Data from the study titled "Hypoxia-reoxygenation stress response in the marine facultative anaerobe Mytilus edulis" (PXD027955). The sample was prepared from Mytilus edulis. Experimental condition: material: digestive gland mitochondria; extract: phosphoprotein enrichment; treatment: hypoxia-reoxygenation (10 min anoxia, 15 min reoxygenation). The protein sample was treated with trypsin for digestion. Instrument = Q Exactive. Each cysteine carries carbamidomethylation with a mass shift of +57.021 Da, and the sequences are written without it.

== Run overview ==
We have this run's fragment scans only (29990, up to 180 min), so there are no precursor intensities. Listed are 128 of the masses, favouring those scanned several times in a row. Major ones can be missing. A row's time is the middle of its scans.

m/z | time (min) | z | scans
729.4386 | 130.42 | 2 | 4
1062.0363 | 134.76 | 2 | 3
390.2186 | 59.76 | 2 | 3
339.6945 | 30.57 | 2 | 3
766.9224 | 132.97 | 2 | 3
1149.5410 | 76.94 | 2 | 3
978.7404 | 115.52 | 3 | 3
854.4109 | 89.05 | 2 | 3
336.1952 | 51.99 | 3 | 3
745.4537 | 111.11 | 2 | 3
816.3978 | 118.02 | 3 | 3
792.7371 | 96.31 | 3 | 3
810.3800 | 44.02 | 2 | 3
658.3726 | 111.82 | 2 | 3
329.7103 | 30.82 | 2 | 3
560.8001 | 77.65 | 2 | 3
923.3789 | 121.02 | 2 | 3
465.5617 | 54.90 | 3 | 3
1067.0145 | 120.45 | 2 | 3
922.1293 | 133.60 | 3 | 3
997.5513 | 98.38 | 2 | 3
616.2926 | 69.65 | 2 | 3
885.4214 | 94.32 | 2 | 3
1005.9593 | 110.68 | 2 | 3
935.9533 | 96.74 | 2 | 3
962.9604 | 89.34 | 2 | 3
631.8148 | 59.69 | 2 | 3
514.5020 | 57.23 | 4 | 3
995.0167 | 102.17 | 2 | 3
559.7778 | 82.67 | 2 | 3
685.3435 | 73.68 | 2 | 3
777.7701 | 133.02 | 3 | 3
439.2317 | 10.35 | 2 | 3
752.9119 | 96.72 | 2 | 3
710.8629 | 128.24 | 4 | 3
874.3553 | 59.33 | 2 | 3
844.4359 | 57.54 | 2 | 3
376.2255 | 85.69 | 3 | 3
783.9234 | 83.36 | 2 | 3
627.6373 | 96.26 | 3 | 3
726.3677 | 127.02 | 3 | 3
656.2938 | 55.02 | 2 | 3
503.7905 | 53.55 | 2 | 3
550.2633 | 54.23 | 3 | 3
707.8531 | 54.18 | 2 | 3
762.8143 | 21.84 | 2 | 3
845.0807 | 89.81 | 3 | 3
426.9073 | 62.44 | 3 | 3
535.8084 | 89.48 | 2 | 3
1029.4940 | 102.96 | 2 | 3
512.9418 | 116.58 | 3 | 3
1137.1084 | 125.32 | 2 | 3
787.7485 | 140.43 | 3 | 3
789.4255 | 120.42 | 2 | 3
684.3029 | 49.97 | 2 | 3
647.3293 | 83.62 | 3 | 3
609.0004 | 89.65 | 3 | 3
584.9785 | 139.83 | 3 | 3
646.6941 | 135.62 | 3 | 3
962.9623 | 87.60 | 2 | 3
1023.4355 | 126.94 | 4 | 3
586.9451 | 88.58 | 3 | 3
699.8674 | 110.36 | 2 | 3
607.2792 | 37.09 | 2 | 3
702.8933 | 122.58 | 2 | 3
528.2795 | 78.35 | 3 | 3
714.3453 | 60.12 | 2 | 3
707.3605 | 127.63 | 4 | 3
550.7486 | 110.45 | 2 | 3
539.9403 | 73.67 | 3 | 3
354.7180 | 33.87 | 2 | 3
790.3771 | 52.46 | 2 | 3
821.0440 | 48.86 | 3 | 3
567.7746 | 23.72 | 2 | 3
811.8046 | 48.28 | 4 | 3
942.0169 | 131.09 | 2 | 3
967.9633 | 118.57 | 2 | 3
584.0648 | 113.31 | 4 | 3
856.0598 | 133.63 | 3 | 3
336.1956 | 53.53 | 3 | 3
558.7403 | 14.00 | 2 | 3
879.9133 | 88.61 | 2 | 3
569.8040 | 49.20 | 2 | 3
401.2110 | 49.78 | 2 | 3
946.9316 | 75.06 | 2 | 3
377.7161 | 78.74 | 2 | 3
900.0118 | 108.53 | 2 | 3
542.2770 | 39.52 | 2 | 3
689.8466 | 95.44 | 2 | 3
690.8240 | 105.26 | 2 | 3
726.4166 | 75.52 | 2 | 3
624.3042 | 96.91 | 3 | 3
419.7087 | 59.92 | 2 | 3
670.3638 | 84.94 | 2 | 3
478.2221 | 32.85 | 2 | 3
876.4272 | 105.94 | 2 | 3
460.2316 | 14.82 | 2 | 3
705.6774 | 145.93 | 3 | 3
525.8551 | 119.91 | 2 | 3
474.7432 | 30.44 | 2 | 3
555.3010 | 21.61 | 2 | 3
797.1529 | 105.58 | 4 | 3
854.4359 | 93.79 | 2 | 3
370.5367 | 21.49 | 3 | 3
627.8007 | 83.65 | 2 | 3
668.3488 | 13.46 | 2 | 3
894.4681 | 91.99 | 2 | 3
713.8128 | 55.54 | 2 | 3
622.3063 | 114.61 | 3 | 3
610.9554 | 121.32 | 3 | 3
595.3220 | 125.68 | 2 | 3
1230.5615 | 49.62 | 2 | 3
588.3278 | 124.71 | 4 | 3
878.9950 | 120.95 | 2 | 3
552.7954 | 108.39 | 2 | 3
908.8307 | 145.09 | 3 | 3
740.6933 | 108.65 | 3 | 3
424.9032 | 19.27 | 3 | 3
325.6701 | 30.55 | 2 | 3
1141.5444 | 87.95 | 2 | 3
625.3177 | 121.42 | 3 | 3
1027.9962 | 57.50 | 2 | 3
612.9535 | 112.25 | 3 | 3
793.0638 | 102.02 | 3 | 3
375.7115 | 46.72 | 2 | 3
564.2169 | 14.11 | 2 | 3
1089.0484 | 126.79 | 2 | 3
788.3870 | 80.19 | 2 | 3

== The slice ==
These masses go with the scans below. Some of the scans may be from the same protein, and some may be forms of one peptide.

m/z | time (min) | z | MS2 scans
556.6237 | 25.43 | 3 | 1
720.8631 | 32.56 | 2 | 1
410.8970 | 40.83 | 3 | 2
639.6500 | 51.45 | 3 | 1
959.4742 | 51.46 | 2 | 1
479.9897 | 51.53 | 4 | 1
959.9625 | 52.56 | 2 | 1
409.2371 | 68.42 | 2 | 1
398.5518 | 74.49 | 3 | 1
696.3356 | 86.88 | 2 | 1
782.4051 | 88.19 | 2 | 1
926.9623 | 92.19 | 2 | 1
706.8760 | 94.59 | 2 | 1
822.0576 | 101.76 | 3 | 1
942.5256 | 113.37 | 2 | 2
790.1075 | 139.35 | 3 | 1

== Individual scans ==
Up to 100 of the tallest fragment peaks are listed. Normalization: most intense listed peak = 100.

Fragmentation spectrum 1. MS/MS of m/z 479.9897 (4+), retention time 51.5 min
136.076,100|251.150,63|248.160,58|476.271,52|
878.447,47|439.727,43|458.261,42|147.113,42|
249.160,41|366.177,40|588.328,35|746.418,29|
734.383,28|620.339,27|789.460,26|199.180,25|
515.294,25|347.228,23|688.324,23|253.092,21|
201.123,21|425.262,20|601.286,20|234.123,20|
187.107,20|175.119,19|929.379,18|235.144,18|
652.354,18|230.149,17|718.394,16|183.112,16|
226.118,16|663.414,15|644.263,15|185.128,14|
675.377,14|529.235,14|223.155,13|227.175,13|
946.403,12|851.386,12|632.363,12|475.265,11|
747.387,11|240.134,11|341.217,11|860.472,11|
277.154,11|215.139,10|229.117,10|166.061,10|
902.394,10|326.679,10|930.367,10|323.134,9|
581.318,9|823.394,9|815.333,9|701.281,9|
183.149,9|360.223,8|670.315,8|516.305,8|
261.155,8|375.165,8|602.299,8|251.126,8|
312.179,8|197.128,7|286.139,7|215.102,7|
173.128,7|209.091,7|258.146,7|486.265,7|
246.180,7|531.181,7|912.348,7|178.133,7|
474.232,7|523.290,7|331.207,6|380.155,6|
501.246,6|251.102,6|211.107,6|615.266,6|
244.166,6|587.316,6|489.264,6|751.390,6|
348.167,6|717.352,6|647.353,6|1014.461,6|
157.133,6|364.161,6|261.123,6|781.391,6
Top hit: LHDYDGNNKLDGVEVTK
Confidence: 99%
Annotation: 136.076 = imm. Y, 147.113 = y1, 223.155 = a2, 230.149 = y2-H2O, 248.160 = y2, 251.150 = b2, 286.139 = internal LDG, 347.228 = y3, 348.167 = b3-H2O, 366.177 = b3, 458.261 = y4-H2O, 476.271 = y4, 501.246 = a4, 529.235 = b4, 531.181 = internal HDYD, 632.363 = y6, 644.263 = b5, 701.281 = b6, 747.387 = y7, 815.333 = b7, 860.472 = y8, 912.348 = b8-NH3, 929.379 = b8

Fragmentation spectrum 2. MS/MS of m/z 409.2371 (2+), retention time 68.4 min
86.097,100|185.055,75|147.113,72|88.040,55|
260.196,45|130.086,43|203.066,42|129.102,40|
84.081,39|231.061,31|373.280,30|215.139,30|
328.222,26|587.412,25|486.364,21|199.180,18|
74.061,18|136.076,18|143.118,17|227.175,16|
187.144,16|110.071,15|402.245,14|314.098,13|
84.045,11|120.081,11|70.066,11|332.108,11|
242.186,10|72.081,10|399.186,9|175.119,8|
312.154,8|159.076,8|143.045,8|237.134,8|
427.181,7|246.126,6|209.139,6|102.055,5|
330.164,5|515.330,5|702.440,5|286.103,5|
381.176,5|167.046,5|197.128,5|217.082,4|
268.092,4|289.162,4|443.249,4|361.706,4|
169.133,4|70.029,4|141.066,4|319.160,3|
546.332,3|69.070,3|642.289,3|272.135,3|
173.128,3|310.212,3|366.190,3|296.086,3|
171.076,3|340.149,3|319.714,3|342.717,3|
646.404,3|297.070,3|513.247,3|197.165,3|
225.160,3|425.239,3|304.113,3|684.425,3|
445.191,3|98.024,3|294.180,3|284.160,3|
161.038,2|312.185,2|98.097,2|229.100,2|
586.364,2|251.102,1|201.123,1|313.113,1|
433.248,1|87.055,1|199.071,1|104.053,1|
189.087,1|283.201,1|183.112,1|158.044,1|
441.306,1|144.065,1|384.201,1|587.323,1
Top hit: DDTLLIK
Confidence: 99%
Annotation: 74.061 = imm. T, 84.081 = imm. K-NH3, 86.097 = imm. L/I, 88.040 = a1, 129.102 = y1-H2O, 130.086 = y1-NH3, 147.113 = y1, 187.144 = internal TL-CO, 189.087 = internal DT-CO, 197.128 = internal TL-H2O, 199.071 = internal DT-H2O, 199.180 = internal LL-CO, 203.066 = a2, 215.139 = internal TL, 217.082 = internal DT, 227.175 = internal LL, 231.061 = b2, 242.186 = y2-H2O, 260.196 = y2, 304.113 = a3, 310.212 = internal TLL-H2O, 312.154 = internal DTL-H2O, 314.098 = b3-H2O, 328.222 = internal TLL, 330.164 = internal DTL, 332.108 = b3, 342.717 = y6-H2O++, 373.280 = y3, 427.181 = b4-H2O, 441.306 = internal TLLI, 443.249 = internal DTLL, 445.191 = b4, 486.364 = y4, 587.412 = y5, 684.425 = y6-H2O, 702.440 = y6

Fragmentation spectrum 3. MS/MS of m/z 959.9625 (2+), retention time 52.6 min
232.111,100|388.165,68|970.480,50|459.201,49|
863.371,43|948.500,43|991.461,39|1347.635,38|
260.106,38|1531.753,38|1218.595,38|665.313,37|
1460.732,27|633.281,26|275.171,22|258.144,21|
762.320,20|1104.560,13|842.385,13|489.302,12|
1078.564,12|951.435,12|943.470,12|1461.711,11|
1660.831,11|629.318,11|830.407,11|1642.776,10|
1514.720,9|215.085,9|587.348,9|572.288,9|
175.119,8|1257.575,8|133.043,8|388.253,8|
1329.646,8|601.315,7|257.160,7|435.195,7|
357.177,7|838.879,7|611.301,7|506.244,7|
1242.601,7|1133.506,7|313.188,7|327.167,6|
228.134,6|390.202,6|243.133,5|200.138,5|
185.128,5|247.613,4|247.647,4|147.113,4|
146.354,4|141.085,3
Top hit: CVQALENIKTENEDQK
Confidence: 99%
Annotation: 133.043 = a1, 147.113 = y1, 185.128 = internal AL, 200.138 = internal VQ-CO, 228.134 = internal VQ, 232.111 = a2, 243.133 = internal LE, 257.160 = y2-H2O, 258.144 = y2-NH3, 260.106 = b2, 275.171 = y2, 313.188 = internal QAL, 357.177 = internal LEN, 388.165 = b3, 390.202 = y3, 459.201 = b4, 572.288 = b5, 633.281 = y5, 665.313 = y11-H2O++, 762.320 = y6, 830.407 = y14++, 863.371 = y7, 951.435 = parent-NH3++, 991.461 = y8, 1104.560 = y9, 1218.595 = y10, 1329.646 = y11-H2O, 1347.635 = y11, 1460.732 = y12, 1514.720 = y13-NH3, 1531.753 = y13, 1642.776 = y14-NH3

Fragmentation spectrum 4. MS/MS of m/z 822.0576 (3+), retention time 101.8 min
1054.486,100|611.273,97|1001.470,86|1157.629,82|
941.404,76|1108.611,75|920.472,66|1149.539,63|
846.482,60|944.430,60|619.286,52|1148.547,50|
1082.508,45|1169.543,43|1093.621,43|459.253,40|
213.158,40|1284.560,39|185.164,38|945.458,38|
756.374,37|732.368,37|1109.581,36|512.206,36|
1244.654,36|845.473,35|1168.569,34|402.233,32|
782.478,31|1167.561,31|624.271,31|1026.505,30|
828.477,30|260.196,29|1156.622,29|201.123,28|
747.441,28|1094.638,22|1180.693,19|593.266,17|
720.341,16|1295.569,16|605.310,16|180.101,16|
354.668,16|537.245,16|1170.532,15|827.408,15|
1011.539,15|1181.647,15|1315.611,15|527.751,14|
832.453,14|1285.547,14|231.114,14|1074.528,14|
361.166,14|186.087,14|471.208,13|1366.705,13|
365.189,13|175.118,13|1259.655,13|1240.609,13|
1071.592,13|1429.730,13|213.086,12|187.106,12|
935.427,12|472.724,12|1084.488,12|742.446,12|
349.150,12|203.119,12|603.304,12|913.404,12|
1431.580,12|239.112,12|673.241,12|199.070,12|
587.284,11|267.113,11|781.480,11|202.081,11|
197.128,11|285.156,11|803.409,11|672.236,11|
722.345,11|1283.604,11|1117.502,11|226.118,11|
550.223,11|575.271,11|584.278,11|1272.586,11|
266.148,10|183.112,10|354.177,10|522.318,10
Top hit: THGTDVPLVLM[+15.9949]NSFNTDEDTLK selected as M+1
Confidence: 90%
Annotation: 239.112 = b2, 260.196 = y2, 354.668 = b7++, 512.206 = b5, 593.266 = b6-H2O, 605.310 = y5, 611.273 = b6, 720.341 = y6, 756.374 = b14-NH3++, 803.409 = b8-H2O, 920.472 = b9, 935.427 = y8, 1082.508 = y9, 1169.543 = y10

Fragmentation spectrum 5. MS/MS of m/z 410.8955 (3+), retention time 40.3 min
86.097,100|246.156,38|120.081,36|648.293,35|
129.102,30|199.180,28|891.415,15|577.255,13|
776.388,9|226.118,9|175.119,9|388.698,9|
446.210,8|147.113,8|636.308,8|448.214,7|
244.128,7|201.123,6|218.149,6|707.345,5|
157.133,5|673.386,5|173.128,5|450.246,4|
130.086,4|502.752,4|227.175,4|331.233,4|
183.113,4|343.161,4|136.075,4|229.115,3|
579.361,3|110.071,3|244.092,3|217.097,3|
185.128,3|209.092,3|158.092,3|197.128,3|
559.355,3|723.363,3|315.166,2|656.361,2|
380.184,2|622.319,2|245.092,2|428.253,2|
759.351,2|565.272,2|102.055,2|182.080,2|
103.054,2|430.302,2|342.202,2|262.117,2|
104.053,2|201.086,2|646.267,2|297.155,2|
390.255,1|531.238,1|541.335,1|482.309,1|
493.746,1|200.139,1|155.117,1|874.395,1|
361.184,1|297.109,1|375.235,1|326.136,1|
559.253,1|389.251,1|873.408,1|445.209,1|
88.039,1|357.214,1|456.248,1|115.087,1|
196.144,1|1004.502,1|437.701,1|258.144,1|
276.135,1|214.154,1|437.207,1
Top hit: IIIDKAESDAR
Confidence: 99%
Annotation: 86.097 = imm. L/I, 88.039 = imm. D, 102.055 = imm. E, 158.092 = y1-NH3, 175.119 = y1, 199.180 = a2, 200.139 = internal KA, 201.086 = internal AE, 227.175 = b2, 244.128 = internal DK, 246.156 = y2, 315.166 = internal DKA, 342.202 = internal IID, 357.214 = internal IDK, 361.184 = y3, 380.184 = y7-NH3++, 388.698 = y7++, 428.253 = internal IDKA, 437.207 = y8-H2O++, 437.701 = y8-NH3++, 446.210 = y8++, 448.214 = y4, 493.746 = y9-H2O++, 502.752 = y9++, 577.255 = y5, 648.293 = y6, 776.388 = y7, 873.408 = y8-H2O, 874.395 = y8-NH3, 891.415 = y8, 1004.502 = y9

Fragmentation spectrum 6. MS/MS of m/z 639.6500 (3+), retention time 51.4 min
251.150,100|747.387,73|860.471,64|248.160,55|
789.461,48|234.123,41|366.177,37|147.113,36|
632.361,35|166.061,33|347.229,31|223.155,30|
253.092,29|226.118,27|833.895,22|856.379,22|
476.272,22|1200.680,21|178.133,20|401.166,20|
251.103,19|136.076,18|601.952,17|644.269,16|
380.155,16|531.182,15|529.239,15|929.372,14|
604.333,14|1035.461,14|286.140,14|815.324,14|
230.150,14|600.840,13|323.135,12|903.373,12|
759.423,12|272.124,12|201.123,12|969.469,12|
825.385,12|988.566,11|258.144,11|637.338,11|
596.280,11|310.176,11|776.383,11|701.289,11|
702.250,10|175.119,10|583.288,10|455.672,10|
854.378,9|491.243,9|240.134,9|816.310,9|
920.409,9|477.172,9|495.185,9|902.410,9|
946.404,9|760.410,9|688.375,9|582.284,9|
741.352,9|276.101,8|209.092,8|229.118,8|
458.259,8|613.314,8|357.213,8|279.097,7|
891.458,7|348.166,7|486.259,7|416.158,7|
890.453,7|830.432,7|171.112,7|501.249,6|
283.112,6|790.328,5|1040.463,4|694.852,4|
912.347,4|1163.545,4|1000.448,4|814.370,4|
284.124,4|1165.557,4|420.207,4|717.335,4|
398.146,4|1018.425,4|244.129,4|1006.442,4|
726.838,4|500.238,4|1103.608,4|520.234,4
The same neutral mass as scan 1, in a different charge state and at about the same time. The peaks in common include scan 1's b8, y1, y2, y3, y4, y6, y7 and y8.
Top hit: LHDYDGNNKLDGVEVTK
Confidence: 99%
Annotation: 136.076 = imm. Y, 147.113 = y1, 201.123 = internal VT, 223.155 = a2, 229.118 = internal LD, 230.150 = y2-H2O, 248.160 = y2, 251.103 = internal DY-CO, 251.150 = b2, 253.092 = internal HD, 272.124 = internal DGV, 279.097 = internal DY, 286.140 = internal LDG, 347.229 = y3, 348.166 = b3-H2O, 357.213 = internal KLD, 366.177 = b3, 401.166 = internal DGVE, 416.158 = internal HDY, 458.259 = y4-H2O, 476.272 = y4, 520.234 = b9-H2O++, 529.239 = b4, 531.182 = internal HDYD, 601.952 = y16+++, 632.361 = y6, 637.338 = y12++, 644.269 = b5, 694.852 = y13++, 701.289 = b6, 747.387 = y7, 776.383 = y14++, 815.324 = b7, 825.385 = y15-NH3++, 833.895 = y15++, 860.471 = y8, 912.347 = b8-NH3, 929.372 = b8, 988.566 = y9

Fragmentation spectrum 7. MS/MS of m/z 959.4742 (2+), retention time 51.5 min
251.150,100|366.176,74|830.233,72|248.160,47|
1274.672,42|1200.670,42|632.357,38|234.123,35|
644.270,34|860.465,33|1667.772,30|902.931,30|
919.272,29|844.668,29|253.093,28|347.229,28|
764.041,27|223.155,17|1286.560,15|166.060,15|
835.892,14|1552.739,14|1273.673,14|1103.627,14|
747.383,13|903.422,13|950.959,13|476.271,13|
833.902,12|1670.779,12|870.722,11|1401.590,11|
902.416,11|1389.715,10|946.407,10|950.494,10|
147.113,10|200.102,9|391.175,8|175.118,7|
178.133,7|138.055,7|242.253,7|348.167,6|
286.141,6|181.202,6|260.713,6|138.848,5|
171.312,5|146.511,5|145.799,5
Top hit: LHDYDGN[+0.9840]NKLDGVEVTK
Confidence: 50%
Runners-up: LHDYDGNN[+0.9840]KLDGVEVTK - 35%
Annotation, assuming the first: 147.113 = y1, 223.155 = a2, 248.160 = y2, 251.150 = b2, 253.093 = internal HD, 286.141 = internal LDG, 347.229 = y3, 348.167 = b3-H2O, 366.176 = b3, 476.271 = y4, 632.357 = y6, 644.270 = b5, 747.383 = y7, 835.892 = b15++, 860.465 = y8, 902.931 = y16++, 950.959 = parent-NH3++, 1274.672 = y12, 1286.560 = b11, 1552.739 = y14, 1667.772 = y15, 1670.779 = b15

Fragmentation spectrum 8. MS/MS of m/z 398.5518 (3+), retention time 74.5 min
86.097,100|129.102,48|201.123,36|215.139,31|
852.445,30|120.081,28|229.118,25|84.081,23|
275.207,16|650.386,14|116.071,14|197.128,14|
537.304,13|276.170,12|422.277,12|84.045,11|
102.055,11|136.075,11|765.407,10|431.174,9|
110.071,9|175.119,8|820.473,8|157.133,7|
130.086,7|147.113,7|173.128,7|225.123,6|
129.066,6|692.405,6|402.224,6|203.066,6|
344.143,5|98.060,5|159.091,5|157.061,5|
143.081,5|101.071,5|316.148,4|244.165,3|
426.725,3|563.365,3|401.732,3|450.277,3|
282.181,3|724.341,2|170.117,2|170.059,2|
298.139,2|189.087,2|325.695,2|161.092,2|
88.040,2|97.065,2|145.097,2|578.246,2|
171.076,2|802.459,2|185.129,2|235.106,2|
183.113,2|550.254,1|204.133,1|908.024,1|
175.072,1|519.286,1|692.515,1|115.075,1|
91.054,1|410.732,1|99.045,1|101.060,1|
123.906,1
Top hit: VEISDLDFKK
Confidence: 99%
Annotation: 84.045 = imm. E-H2O, 84.081 = imm. K-NH3, 86.097 = imm. L/I, 88.040 = imm. D, 102.055 = imm. E, 120.081 = imm. F, 129.102 = y1-H2O, 130.086 = y1-NH3, 147.113 = y1, 175.072 = internal SD-CO, 201.123 = a2, 203.066 = internal SD, 229.118 = b2, 275.207 = y2, 276.170 = internal FK, 298.139 = internal ISD-H2O, 316.148 = internal ISD, 325.695 = y5++, 344.143 = internal DLD, 422.277 = y3, 426.725 = y7++, 431.174 = internal SDLD, 519.286 = y4-H2O, 537.304 = y4, 650.386 = y5, 765.407 = y6, 852.445 = y7

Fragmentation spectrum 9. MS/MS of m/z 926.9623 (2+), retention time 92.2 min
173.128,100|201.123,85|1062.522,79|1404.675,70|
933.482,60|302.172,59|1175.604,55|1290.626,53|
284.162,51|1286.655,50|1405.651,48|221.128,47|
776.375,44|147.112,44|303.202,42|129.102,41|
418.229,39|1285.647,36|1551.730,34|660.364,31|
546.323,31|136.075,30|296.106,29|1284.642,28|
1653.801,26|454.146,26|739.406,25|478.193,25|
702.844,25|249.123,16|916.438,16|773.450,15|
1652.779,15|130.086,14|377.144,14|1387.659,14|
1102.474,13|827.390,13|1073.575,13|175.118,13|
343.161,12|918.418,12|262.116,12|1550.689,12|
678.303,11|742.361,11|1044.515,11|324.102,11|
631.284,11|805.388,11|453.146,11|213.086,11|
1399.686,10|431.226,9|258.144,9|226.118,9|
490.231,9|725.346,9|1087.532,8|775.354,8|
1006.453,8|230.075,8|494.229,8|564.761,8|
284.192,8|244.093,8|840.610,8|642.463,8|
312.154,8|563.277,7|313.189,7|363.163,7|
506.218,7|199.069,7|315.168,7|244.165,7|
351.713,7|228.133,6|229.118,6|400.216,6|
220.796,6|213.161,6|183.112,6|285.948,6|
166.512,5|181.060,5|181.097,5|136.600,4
Top hit: SLTFNDLECLNKDGVK
Confidence: 99%
Annotation: 129.102 = y1-H2O, 130.086 = y1-NH3, 147.112 = y1, 173.128 = a2, 183.112 = b2-H2O, 201.123 = b2, 221.128 = internal TF-CO, 228.133 = internal LN, 229.118 = internal DL, 230.075 = internal ND, 249.123 = internal TF, 262.116 = internal FN, 284.162 = b3-H2O, 302.172 = b3, 303.202 = y3, 343.161 = internal NDL, 363.163 = internal TFN, 377.144 = internal FND, 400.216 = y4-H2O, 418.229 = y4, 431.226 = b4-H2O, 478.193 = internal TFND, 490.231 = internal FNDL, 546.323 = y5, 563.277 = b5, 660.364 = y6, 678.303 = b6, 702.844 = y12++, 773.450 = y7, 776.375 = y13++, 933.482 = y8, 1044.515 = y9-H2O, 1062.522 = y9, 1175.604 = y10, 1290.626 = y11, 1387.659 = y12-NH3, 1404.675 = y12, 1551.730 = y13, 1652.779 = y14

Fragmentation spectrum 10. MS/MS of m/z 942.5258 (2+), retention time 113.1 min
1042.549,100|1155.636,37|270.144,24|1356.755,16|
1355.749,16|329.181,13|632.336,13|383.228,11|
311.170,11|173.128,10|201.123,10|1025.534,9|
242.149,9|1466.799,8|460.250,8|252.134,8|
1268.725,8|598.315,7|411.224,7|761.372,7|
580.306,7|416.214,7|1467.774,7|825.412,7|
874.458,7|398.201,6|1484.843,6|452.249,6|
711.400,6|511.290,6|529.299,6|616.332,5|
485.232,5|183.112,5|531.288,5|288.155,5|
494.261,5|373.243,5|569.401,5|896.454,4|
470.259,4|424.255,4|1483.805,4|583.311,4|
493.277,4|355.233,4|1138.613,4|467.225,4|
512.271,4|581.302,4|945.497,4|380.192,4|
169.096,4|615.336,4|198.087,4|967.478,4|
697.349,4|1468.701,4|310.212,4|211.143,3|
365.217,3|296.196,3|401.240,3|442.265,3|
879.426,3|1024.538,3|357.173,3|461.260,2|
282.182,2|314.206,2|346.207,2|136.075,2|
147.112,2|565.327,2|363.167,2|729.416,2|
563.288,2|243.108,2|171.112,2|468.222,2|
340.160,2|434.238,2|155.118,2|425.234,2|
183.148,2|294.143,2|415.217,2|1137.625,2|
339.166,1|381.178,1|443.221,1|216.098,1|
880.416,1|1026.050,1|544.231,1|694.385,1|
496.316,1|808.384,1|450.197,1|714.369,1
Top hit: ISSIQSIIPALETANQAK
Confidence: 99%
Annotation: 147.112 = y1, 169.096 = internal PA, 173.128 = a2, 183.112 = b2-H2O, 183.148 = internal IP-CO, 198.087 = internal QS-H2O, 201.123 = b2, 211.143 = internal IP, 216.098 = internal QS, 242.149 = internal IQ, 243.108 = internal NQ, 270.144 = b3-H2O, 282.182 = internal IPA, 288.155 = b3, 296.196 = internal SII-H2O, 314.206 = internal SII, 329.181 = y3-NH3, 346.207 = y3, 373.243 = a4, 383.228 = b4-H2O, 401.240 = b4, 411.224 = internal PALE, 415.217 = internal ALET, 416.214 = internal SSIQ, 442.265 = internal IQSI, 443.221 = y4-NH3, 460.250 = y4, 511.290 = b5-H2O, 512.271 = b5-NH3, 529.299 = b5, 531.288 = y5, 583.311 = internal PALETA, 598.315 = b6-H2O, 616.332 = b6, 632.336 = y6, 711.400 = b7-H2O, 729.416 = b7, 761.372 = y7, 874.458 = y8, 945.497 = y9, 1024.538 = y10-H2O, 1025.534 = y10-NH3, 1042.549 = y10, 1137.625 = y11-H2O, 1138.613 = y11-NH3, 1155.636 = y11, 1268.725 = y12, 1355.749 = y13, 1356.755 = y13 13C, 1483.805 = y14

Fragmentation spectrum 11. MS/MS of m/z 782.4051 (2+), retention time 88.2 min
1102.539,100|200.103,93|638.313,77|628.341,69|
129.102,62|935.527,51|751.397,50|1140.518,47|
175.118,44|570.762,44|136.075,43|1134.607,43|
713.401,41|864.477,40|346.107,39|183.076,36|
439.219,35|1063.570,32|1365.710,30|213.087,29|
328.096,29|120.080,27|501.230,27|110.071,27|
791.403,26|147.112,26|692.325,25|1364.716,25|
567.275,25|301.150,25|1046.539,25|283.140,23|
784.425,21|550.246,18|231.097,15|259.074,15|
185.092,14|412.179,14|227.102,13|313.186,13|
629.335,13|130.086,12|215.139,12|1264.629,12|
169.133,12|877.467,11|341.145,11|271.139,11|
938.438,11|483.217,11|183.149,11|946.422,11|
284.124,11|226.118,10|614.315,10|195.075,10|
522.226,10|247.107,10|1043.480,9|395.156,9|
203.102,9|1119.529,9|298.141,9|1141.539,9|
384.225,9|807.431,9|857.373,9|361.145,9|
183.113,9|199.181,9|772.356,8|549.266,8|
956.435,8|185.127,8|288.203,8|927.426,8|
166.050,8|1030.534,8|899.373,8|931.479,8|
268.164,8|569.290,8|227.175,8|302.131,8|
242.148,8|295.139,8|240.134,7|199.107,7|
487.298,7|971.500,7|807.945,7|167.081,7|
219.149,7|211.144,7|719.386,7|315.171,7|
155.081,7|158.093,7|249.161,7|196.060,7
Top hit: AQTEAQAIIAQYEK
Confidence: 99%
Annotation: 129.102 = y1-H2O, 130.086 = y1-NH3, 136.075 = imm. Y, 147.112 = y1, 183.076 = b2-NH3, 200.103 = b2, 271.139 = internal AQA, 283.140 = b3-H2O, 284.124 = b3-NH3, 301.150 = b3, 302.131 = internal TEA, 313.186 = internal QAI, 384.225 = internal AQAI, 412.179 = b4-H2O, 439.219 = y3, 483.217 = b5-H2O, 501.230 = b5, 549.266 = y4-H2O, 550.246 = y4-NH3, 567.275 = y4, 638.313 = y5, 751.397 = y6, 864.477 = y7, 935.527 = y8, 1046.539 = y9-NH3, 1063.570 = y9, 1134.607 = y10, 1364.716 = y12, 1365.710 = y12 13C

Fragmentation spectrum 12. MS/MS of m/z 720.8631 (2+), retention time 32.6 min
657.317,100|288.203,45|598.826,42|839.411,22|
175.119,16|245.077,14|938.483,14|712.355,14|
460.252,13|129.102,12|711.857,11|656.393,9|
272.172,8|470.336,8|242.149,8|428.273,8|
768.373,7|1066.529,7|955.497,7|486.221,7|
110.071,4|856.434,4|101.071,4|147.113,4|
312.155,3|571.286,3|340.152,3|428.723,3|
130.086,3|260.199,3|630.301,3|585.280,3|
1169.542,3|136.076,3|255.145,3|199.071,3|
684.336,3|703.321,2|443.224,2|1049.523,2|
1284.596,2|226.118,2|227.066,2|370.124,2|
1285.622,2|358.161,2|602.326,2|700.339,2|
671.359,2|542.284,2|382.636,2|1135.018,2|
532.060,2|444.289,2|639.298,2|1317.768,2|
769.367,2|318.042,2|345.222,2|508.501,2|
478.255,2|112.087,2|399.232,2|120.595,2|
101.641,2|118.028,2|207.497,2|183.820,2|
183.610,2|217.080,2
Top hit: EDIQVANNERPR
Confidence: 99%
Annotation: 101.071 = imm. Q, 112.087 = imm. R-NH3, 175.119 = y1, 217.080 = a2, 227.066 = b2-H2O, 242.149 = internal IQ, 245.077 = b2, 255.145 = y2-NH3, 272.172 = y2, 340.152 = b3-H2O, 358.161 = b3, 428.273 = y3, 428.723 = y7++, 478.255 = y8++, 486.221 = b4, 542.284 = y9++, 585.280 = b5, 598.826 = y10++, 639.298 = b6-NH3, 671.359 = y5, 711.857 = parent-H2O++, 712.355 = parent-NH3++, 768.373 = y6-NH3, 839.411 = y7-NH3, 856.434 = y7, 938.483 = y8-NH3, 955.497 = y8, 1066.529 = y9-NH3, 1169.542 = b10

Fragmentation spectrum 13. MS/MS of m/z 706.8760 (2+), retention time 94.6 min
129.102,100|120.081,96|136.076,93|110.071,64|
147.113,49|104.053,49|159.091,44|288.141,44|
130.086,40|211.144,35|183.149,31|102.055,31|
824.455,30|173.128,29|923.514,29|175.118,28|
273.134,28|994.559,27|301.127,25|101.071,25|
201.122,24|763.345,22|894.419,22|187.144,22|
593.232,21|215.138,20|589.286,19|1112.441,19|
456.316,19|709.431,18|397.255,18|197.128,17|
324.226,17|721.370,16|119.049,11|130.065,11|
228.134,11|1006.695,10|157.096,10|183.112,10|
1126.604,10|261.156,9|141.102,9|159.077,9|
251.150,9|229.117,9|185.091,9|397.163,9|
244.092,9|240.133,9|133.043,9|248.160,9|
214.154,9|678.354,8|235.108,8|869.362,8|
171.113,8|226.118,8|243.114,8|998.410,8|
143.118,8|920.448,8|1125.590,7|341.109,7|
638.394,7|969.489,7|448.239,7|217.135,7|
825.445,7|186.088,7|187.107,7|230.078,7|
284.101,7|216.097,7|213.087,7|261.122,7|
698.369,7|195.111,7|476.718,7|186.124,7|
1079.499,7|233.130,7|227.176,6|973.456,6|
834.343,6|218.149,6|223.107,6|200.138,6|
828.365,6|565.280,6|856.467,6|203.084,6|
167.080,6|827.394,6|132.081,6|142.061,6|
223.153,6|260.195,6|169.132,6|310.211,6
Top hit: GVMMAVDAAVAHLK
Confidence: 99%
Annotation: 104.053 = imm. M, 110.071 = imm. H, 129.102 = a2, 130.086 = y1-NH3, 147.113 = y1, 157.096 = b2, 260.195 = y2, 288.141 = b3, 397.255 = y3, 589.286 = b6, 638.394 = y6, 678.354 = y13++, 698.369 = parent-NH3++, 709.431 = y7, 824.455 = y8, 828.365 = b9-H2O, 923.514 = y9, 994.559 = y10, 1125.590 = y11

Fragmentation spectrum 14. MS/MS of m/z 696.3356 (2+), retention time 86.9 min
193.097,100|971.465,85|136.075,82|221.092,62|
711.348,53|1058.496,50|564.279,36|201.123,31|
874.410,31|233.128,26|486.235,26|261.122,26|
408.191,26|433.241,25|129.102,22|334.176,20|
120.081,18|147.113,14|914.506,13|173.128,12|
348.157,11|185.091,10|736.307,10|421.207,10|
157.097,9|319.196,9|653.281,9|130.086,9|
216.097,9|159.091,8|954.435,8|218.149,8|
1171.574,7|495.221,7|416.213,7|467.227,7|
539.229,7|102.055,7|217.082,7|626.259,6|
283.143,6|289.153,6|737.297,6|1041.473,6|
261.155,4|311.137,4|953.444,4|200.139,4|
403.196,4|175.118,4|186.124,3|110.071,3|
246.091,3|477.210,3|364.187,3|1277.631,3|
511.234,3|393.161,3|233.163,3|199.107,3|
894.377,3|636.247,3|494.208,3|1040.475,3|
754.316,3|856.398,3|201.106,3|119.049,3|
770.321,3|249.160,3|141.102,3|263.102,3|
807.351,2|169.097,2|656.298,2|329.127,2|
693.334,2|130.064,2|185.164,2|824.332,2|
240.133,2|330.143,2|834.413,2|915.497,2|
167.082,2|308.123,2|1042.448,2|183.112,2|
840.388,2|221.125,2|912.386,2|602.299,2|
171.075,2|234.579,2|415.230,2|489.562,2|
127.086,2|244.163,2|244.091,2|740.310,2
Top hit: GYISPYFMNTAK
Confidence: 99%
Annotation: 120.081 = imm. F, 129.102 = y1-H2O, 130.086 = y1-NH3, 136.075 = imm. Y, 147.113 = y1, 157.097 = internal SP-CO, 167.082 = internal SP-H2O, 185.091 = internal SP, 193.097 = a2, 200.139 = y2-H2O, 201.123 = y2-NH3, 216.097 = internal NT, 218.149 = y2, 221.092 = b2, 233.128 = internal PY-CO, 246.091 = internal MN, 261.122 = internal PY, 283.143 = internal YF-CO, 311.137 = internal YF, 319.196 = y3, 330.143 = internal SPY-H2O, 334.176 = b3, 348.157 = internal SPY, 364.187 = internal YIS, 393.161 = internal FMN, 403.196 = b4-H2O, 408.191 = internal PYF, 415.230 = y4-H2O, 416.213 = y4-NH3, 421.207 = b4, 433.241 = y4, 486.235 = y8++, 494.208 = internal FMNT, 495.221 = internal SPYF, 539.229 = internal PYFM, 564.279 = y5, 693.334 = y6-H2O, 711.348 = y6, 754.316 = internal PYFMNT, 856.398 = y7-H2O, 874.410 = y7, 953.444 = y8-H2O, 954.435 = y8-NH3, 971.465 = y8, 1040.475 = y9-H2O, 1041.473 = y9-NH3, 1058.496 = y9, 1171.574 = y10

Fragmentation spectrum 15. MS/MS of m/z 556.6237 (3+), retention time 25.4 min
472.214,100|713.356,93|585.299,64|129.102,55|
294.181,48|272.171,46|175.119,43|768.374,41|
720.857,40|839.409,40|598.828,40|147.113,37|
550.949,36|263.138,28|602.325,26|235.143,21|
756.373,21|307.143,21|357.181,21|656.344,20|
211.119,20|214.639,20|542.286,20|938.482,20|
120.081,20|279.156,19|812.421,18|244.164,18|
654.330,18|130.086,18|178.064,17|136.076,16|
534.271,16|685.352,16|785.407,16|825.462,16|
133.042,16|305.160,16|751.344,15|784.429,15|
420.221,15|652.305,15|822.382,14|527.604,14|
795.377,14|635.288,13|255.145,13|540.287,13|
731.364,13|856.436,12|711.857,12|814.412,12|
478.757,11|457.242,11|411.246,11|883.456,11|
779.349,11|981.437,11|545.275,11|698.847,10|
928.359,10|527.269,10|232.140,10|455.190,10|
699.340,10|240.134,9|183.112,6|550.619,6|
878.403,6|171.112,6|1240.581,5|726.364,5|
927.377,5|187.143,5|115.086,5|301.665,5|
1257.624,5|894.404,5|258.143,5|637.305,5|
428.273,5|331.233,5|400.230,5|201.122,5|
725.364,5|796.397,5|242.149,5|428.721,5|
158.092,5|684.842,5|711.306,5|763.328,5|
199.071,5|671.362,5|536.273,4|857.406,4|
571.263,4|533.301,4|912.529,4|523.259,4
Relative to scan 12, the neutral mass is about 227.14 Da heavier. Shared peaks include scan 12's y1, y2, y3, y5, y7, y7++, y9++ and y10++. Shifted by that mass: that scan's b2 to 472.214 (b4 here), b3 to 585.299 (b5 here), b4 to 713.356 (b6 here), b5 to 812.421 (b7 here).
Top hit: AREDIQVANNERPR
Confidence: 99%
Annotation: 158.092 = y1-NH3, 171.112 = internal VA, 175.119 = y1, 211.119 = b2-NH3, 214.639 = y3++, 242.149 = internal IQ, 255.145 = y2-NH3, 272.171 = y2, 279.156 = y4++, 357.181 = b3, 411.246 = y3-NH3, 428.273 = y3, 428.721 = y7++, 455.190 = b4-NH3, 472.214 = b4, 540.287 = y4-NH3, 542.286 = y9++, 550.619 = parent-H2O+++, 550.949 = parent-NH3+++, 585.299 = b5, 598.828 = y10++, 654.330 = y5-NH3, 656.344 = y11++, 671.362 = y5, 698.847 = b12++, 711.857 = y12-H2O++, 713.356 = b6, 720.857 = y12++, 768.374 = y6-NH3, 784.429 = a7, 785.407 = y6, 812.421 = b7, 839.409 = y7-NH3, 856.436 = y7, 883.456 = b8, 938.482 = y8-NH3, 1240.581 = b11

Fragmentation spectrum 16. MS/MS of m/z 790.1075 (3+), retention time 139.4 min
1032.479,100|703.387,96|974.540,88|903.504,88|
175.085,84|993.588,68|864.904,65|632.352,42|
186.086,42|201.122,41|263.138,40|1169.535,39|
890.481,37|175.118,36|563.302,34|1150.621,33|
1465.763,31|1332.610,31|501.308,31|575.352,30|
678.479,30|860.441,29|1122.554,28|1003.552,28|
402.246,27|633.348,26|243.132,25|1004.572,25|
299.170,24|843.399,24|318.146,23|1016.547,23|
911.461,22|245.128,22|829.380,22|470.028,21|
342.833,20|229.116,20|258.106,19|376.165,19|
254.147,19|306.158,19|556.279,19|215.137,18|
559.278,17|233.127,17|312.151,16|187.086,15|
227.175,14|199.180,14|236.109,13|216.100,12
Top hit: KPLLIIAEDVDGEALSAMVLNR selected as M+1
Confidence: 90%
Annotation: 175.118 = y1, 258.106 = internal GEA, 402.246 = y3, 501.308 = y4, 632.352 = y5, 678.479 = b6, 703.387 = y6, 903.504 = y8, 974.540 = y9, 993.588 = b9

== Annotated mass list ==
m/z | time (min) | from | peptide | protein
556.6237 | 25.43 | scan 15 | AREDIQVANNERPR | Band 7 domain-containing protein (A0A8S3PZF0)
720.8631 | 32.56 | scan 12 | EDIQVANNERPR | Band 7 domain-containing protein (A0A8S3PZF0)
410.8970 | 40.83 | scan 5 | IIIDKAESDAR | Band 7 domain-containing protein (A0A8S3PZF0)
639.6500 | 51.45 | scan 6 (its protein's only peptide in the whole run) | LHDYDGNNKLDGVEVTK | MCFD2 (A0A8S3UVV8) (rests on one peptide)
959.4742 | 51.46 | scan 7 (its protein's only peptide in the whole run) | LHDYDGN[+0.9840]NKLDGVEVTK (uncertain) | MCFD2 (A0A8S3UVV8) (rests on one peptide)
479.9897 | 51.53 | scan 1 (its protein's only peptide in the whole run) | LHDYDGNNKLDGVEVTK | MCFD2 (A0A8S3UVV8) (rests on one peptide)
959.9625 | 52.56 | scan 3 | CVQALENIKTENEDQK | Heat shock protein 60 (A0A8S3QF81)
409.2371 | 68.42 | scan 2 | DDTLLIK | Heat shock protein 60 (A0A8S3QF81)
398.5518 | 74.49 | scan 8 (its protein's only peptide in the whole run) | VEISDLDFKK | FAD dependent oxidoreductase domain-containing protein (A0A8S3SX64) (rests on one peptide)
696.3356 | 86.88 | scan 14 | GYISPYFMNTAK | Heat shock protein 60 (A0A8S3QF81)
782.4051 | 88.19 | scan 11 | AQTEAQAIIAQYEK | a variant or close relative of Band 7 domain-containing protein (A0A8S3PZF0)
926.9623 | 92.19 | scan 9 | SLTFNDLECLNKDGVK | Band 7 domain-containing protein (A0A8S3PZF0)
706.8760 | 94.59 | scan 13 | GVMMAVDAAVAHLK | Heat shock protein 60 (A0A8S3QF81)
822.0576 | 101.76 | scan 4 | THGTDVPLVLM[+15.9949]NSFNTDEDTLK selected as M+1 | UTP--glucose-1-phosphate uridylyltransferase (A0A8S3VF90)
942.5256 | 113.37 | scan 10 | ISSIQSIIPALETANQAK | Heat shock protein 60 (A0A8S3QF81)
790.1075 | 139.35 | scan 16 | KPLLIIAEDVDGEALSAMVLNR selected as M+1 | Heat shock protein 60 (A0A8S3QF81)

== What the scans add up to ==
- Scans 2, 3, 10, 13, 14 and 16: 6 peptides of Heat shock protein 60 (MEDL_10529, A0A8S3QF81). These scans cover residues 166-179, 245-256, 274-313, 376-382 and 470-485 of its 602 residues.
- Scans 5, 9, 11, 12 and 15: 5 peptides of Band 7 domain-containing protein (MEDL_3242, A0A8S3PZF0) or of its close relatives.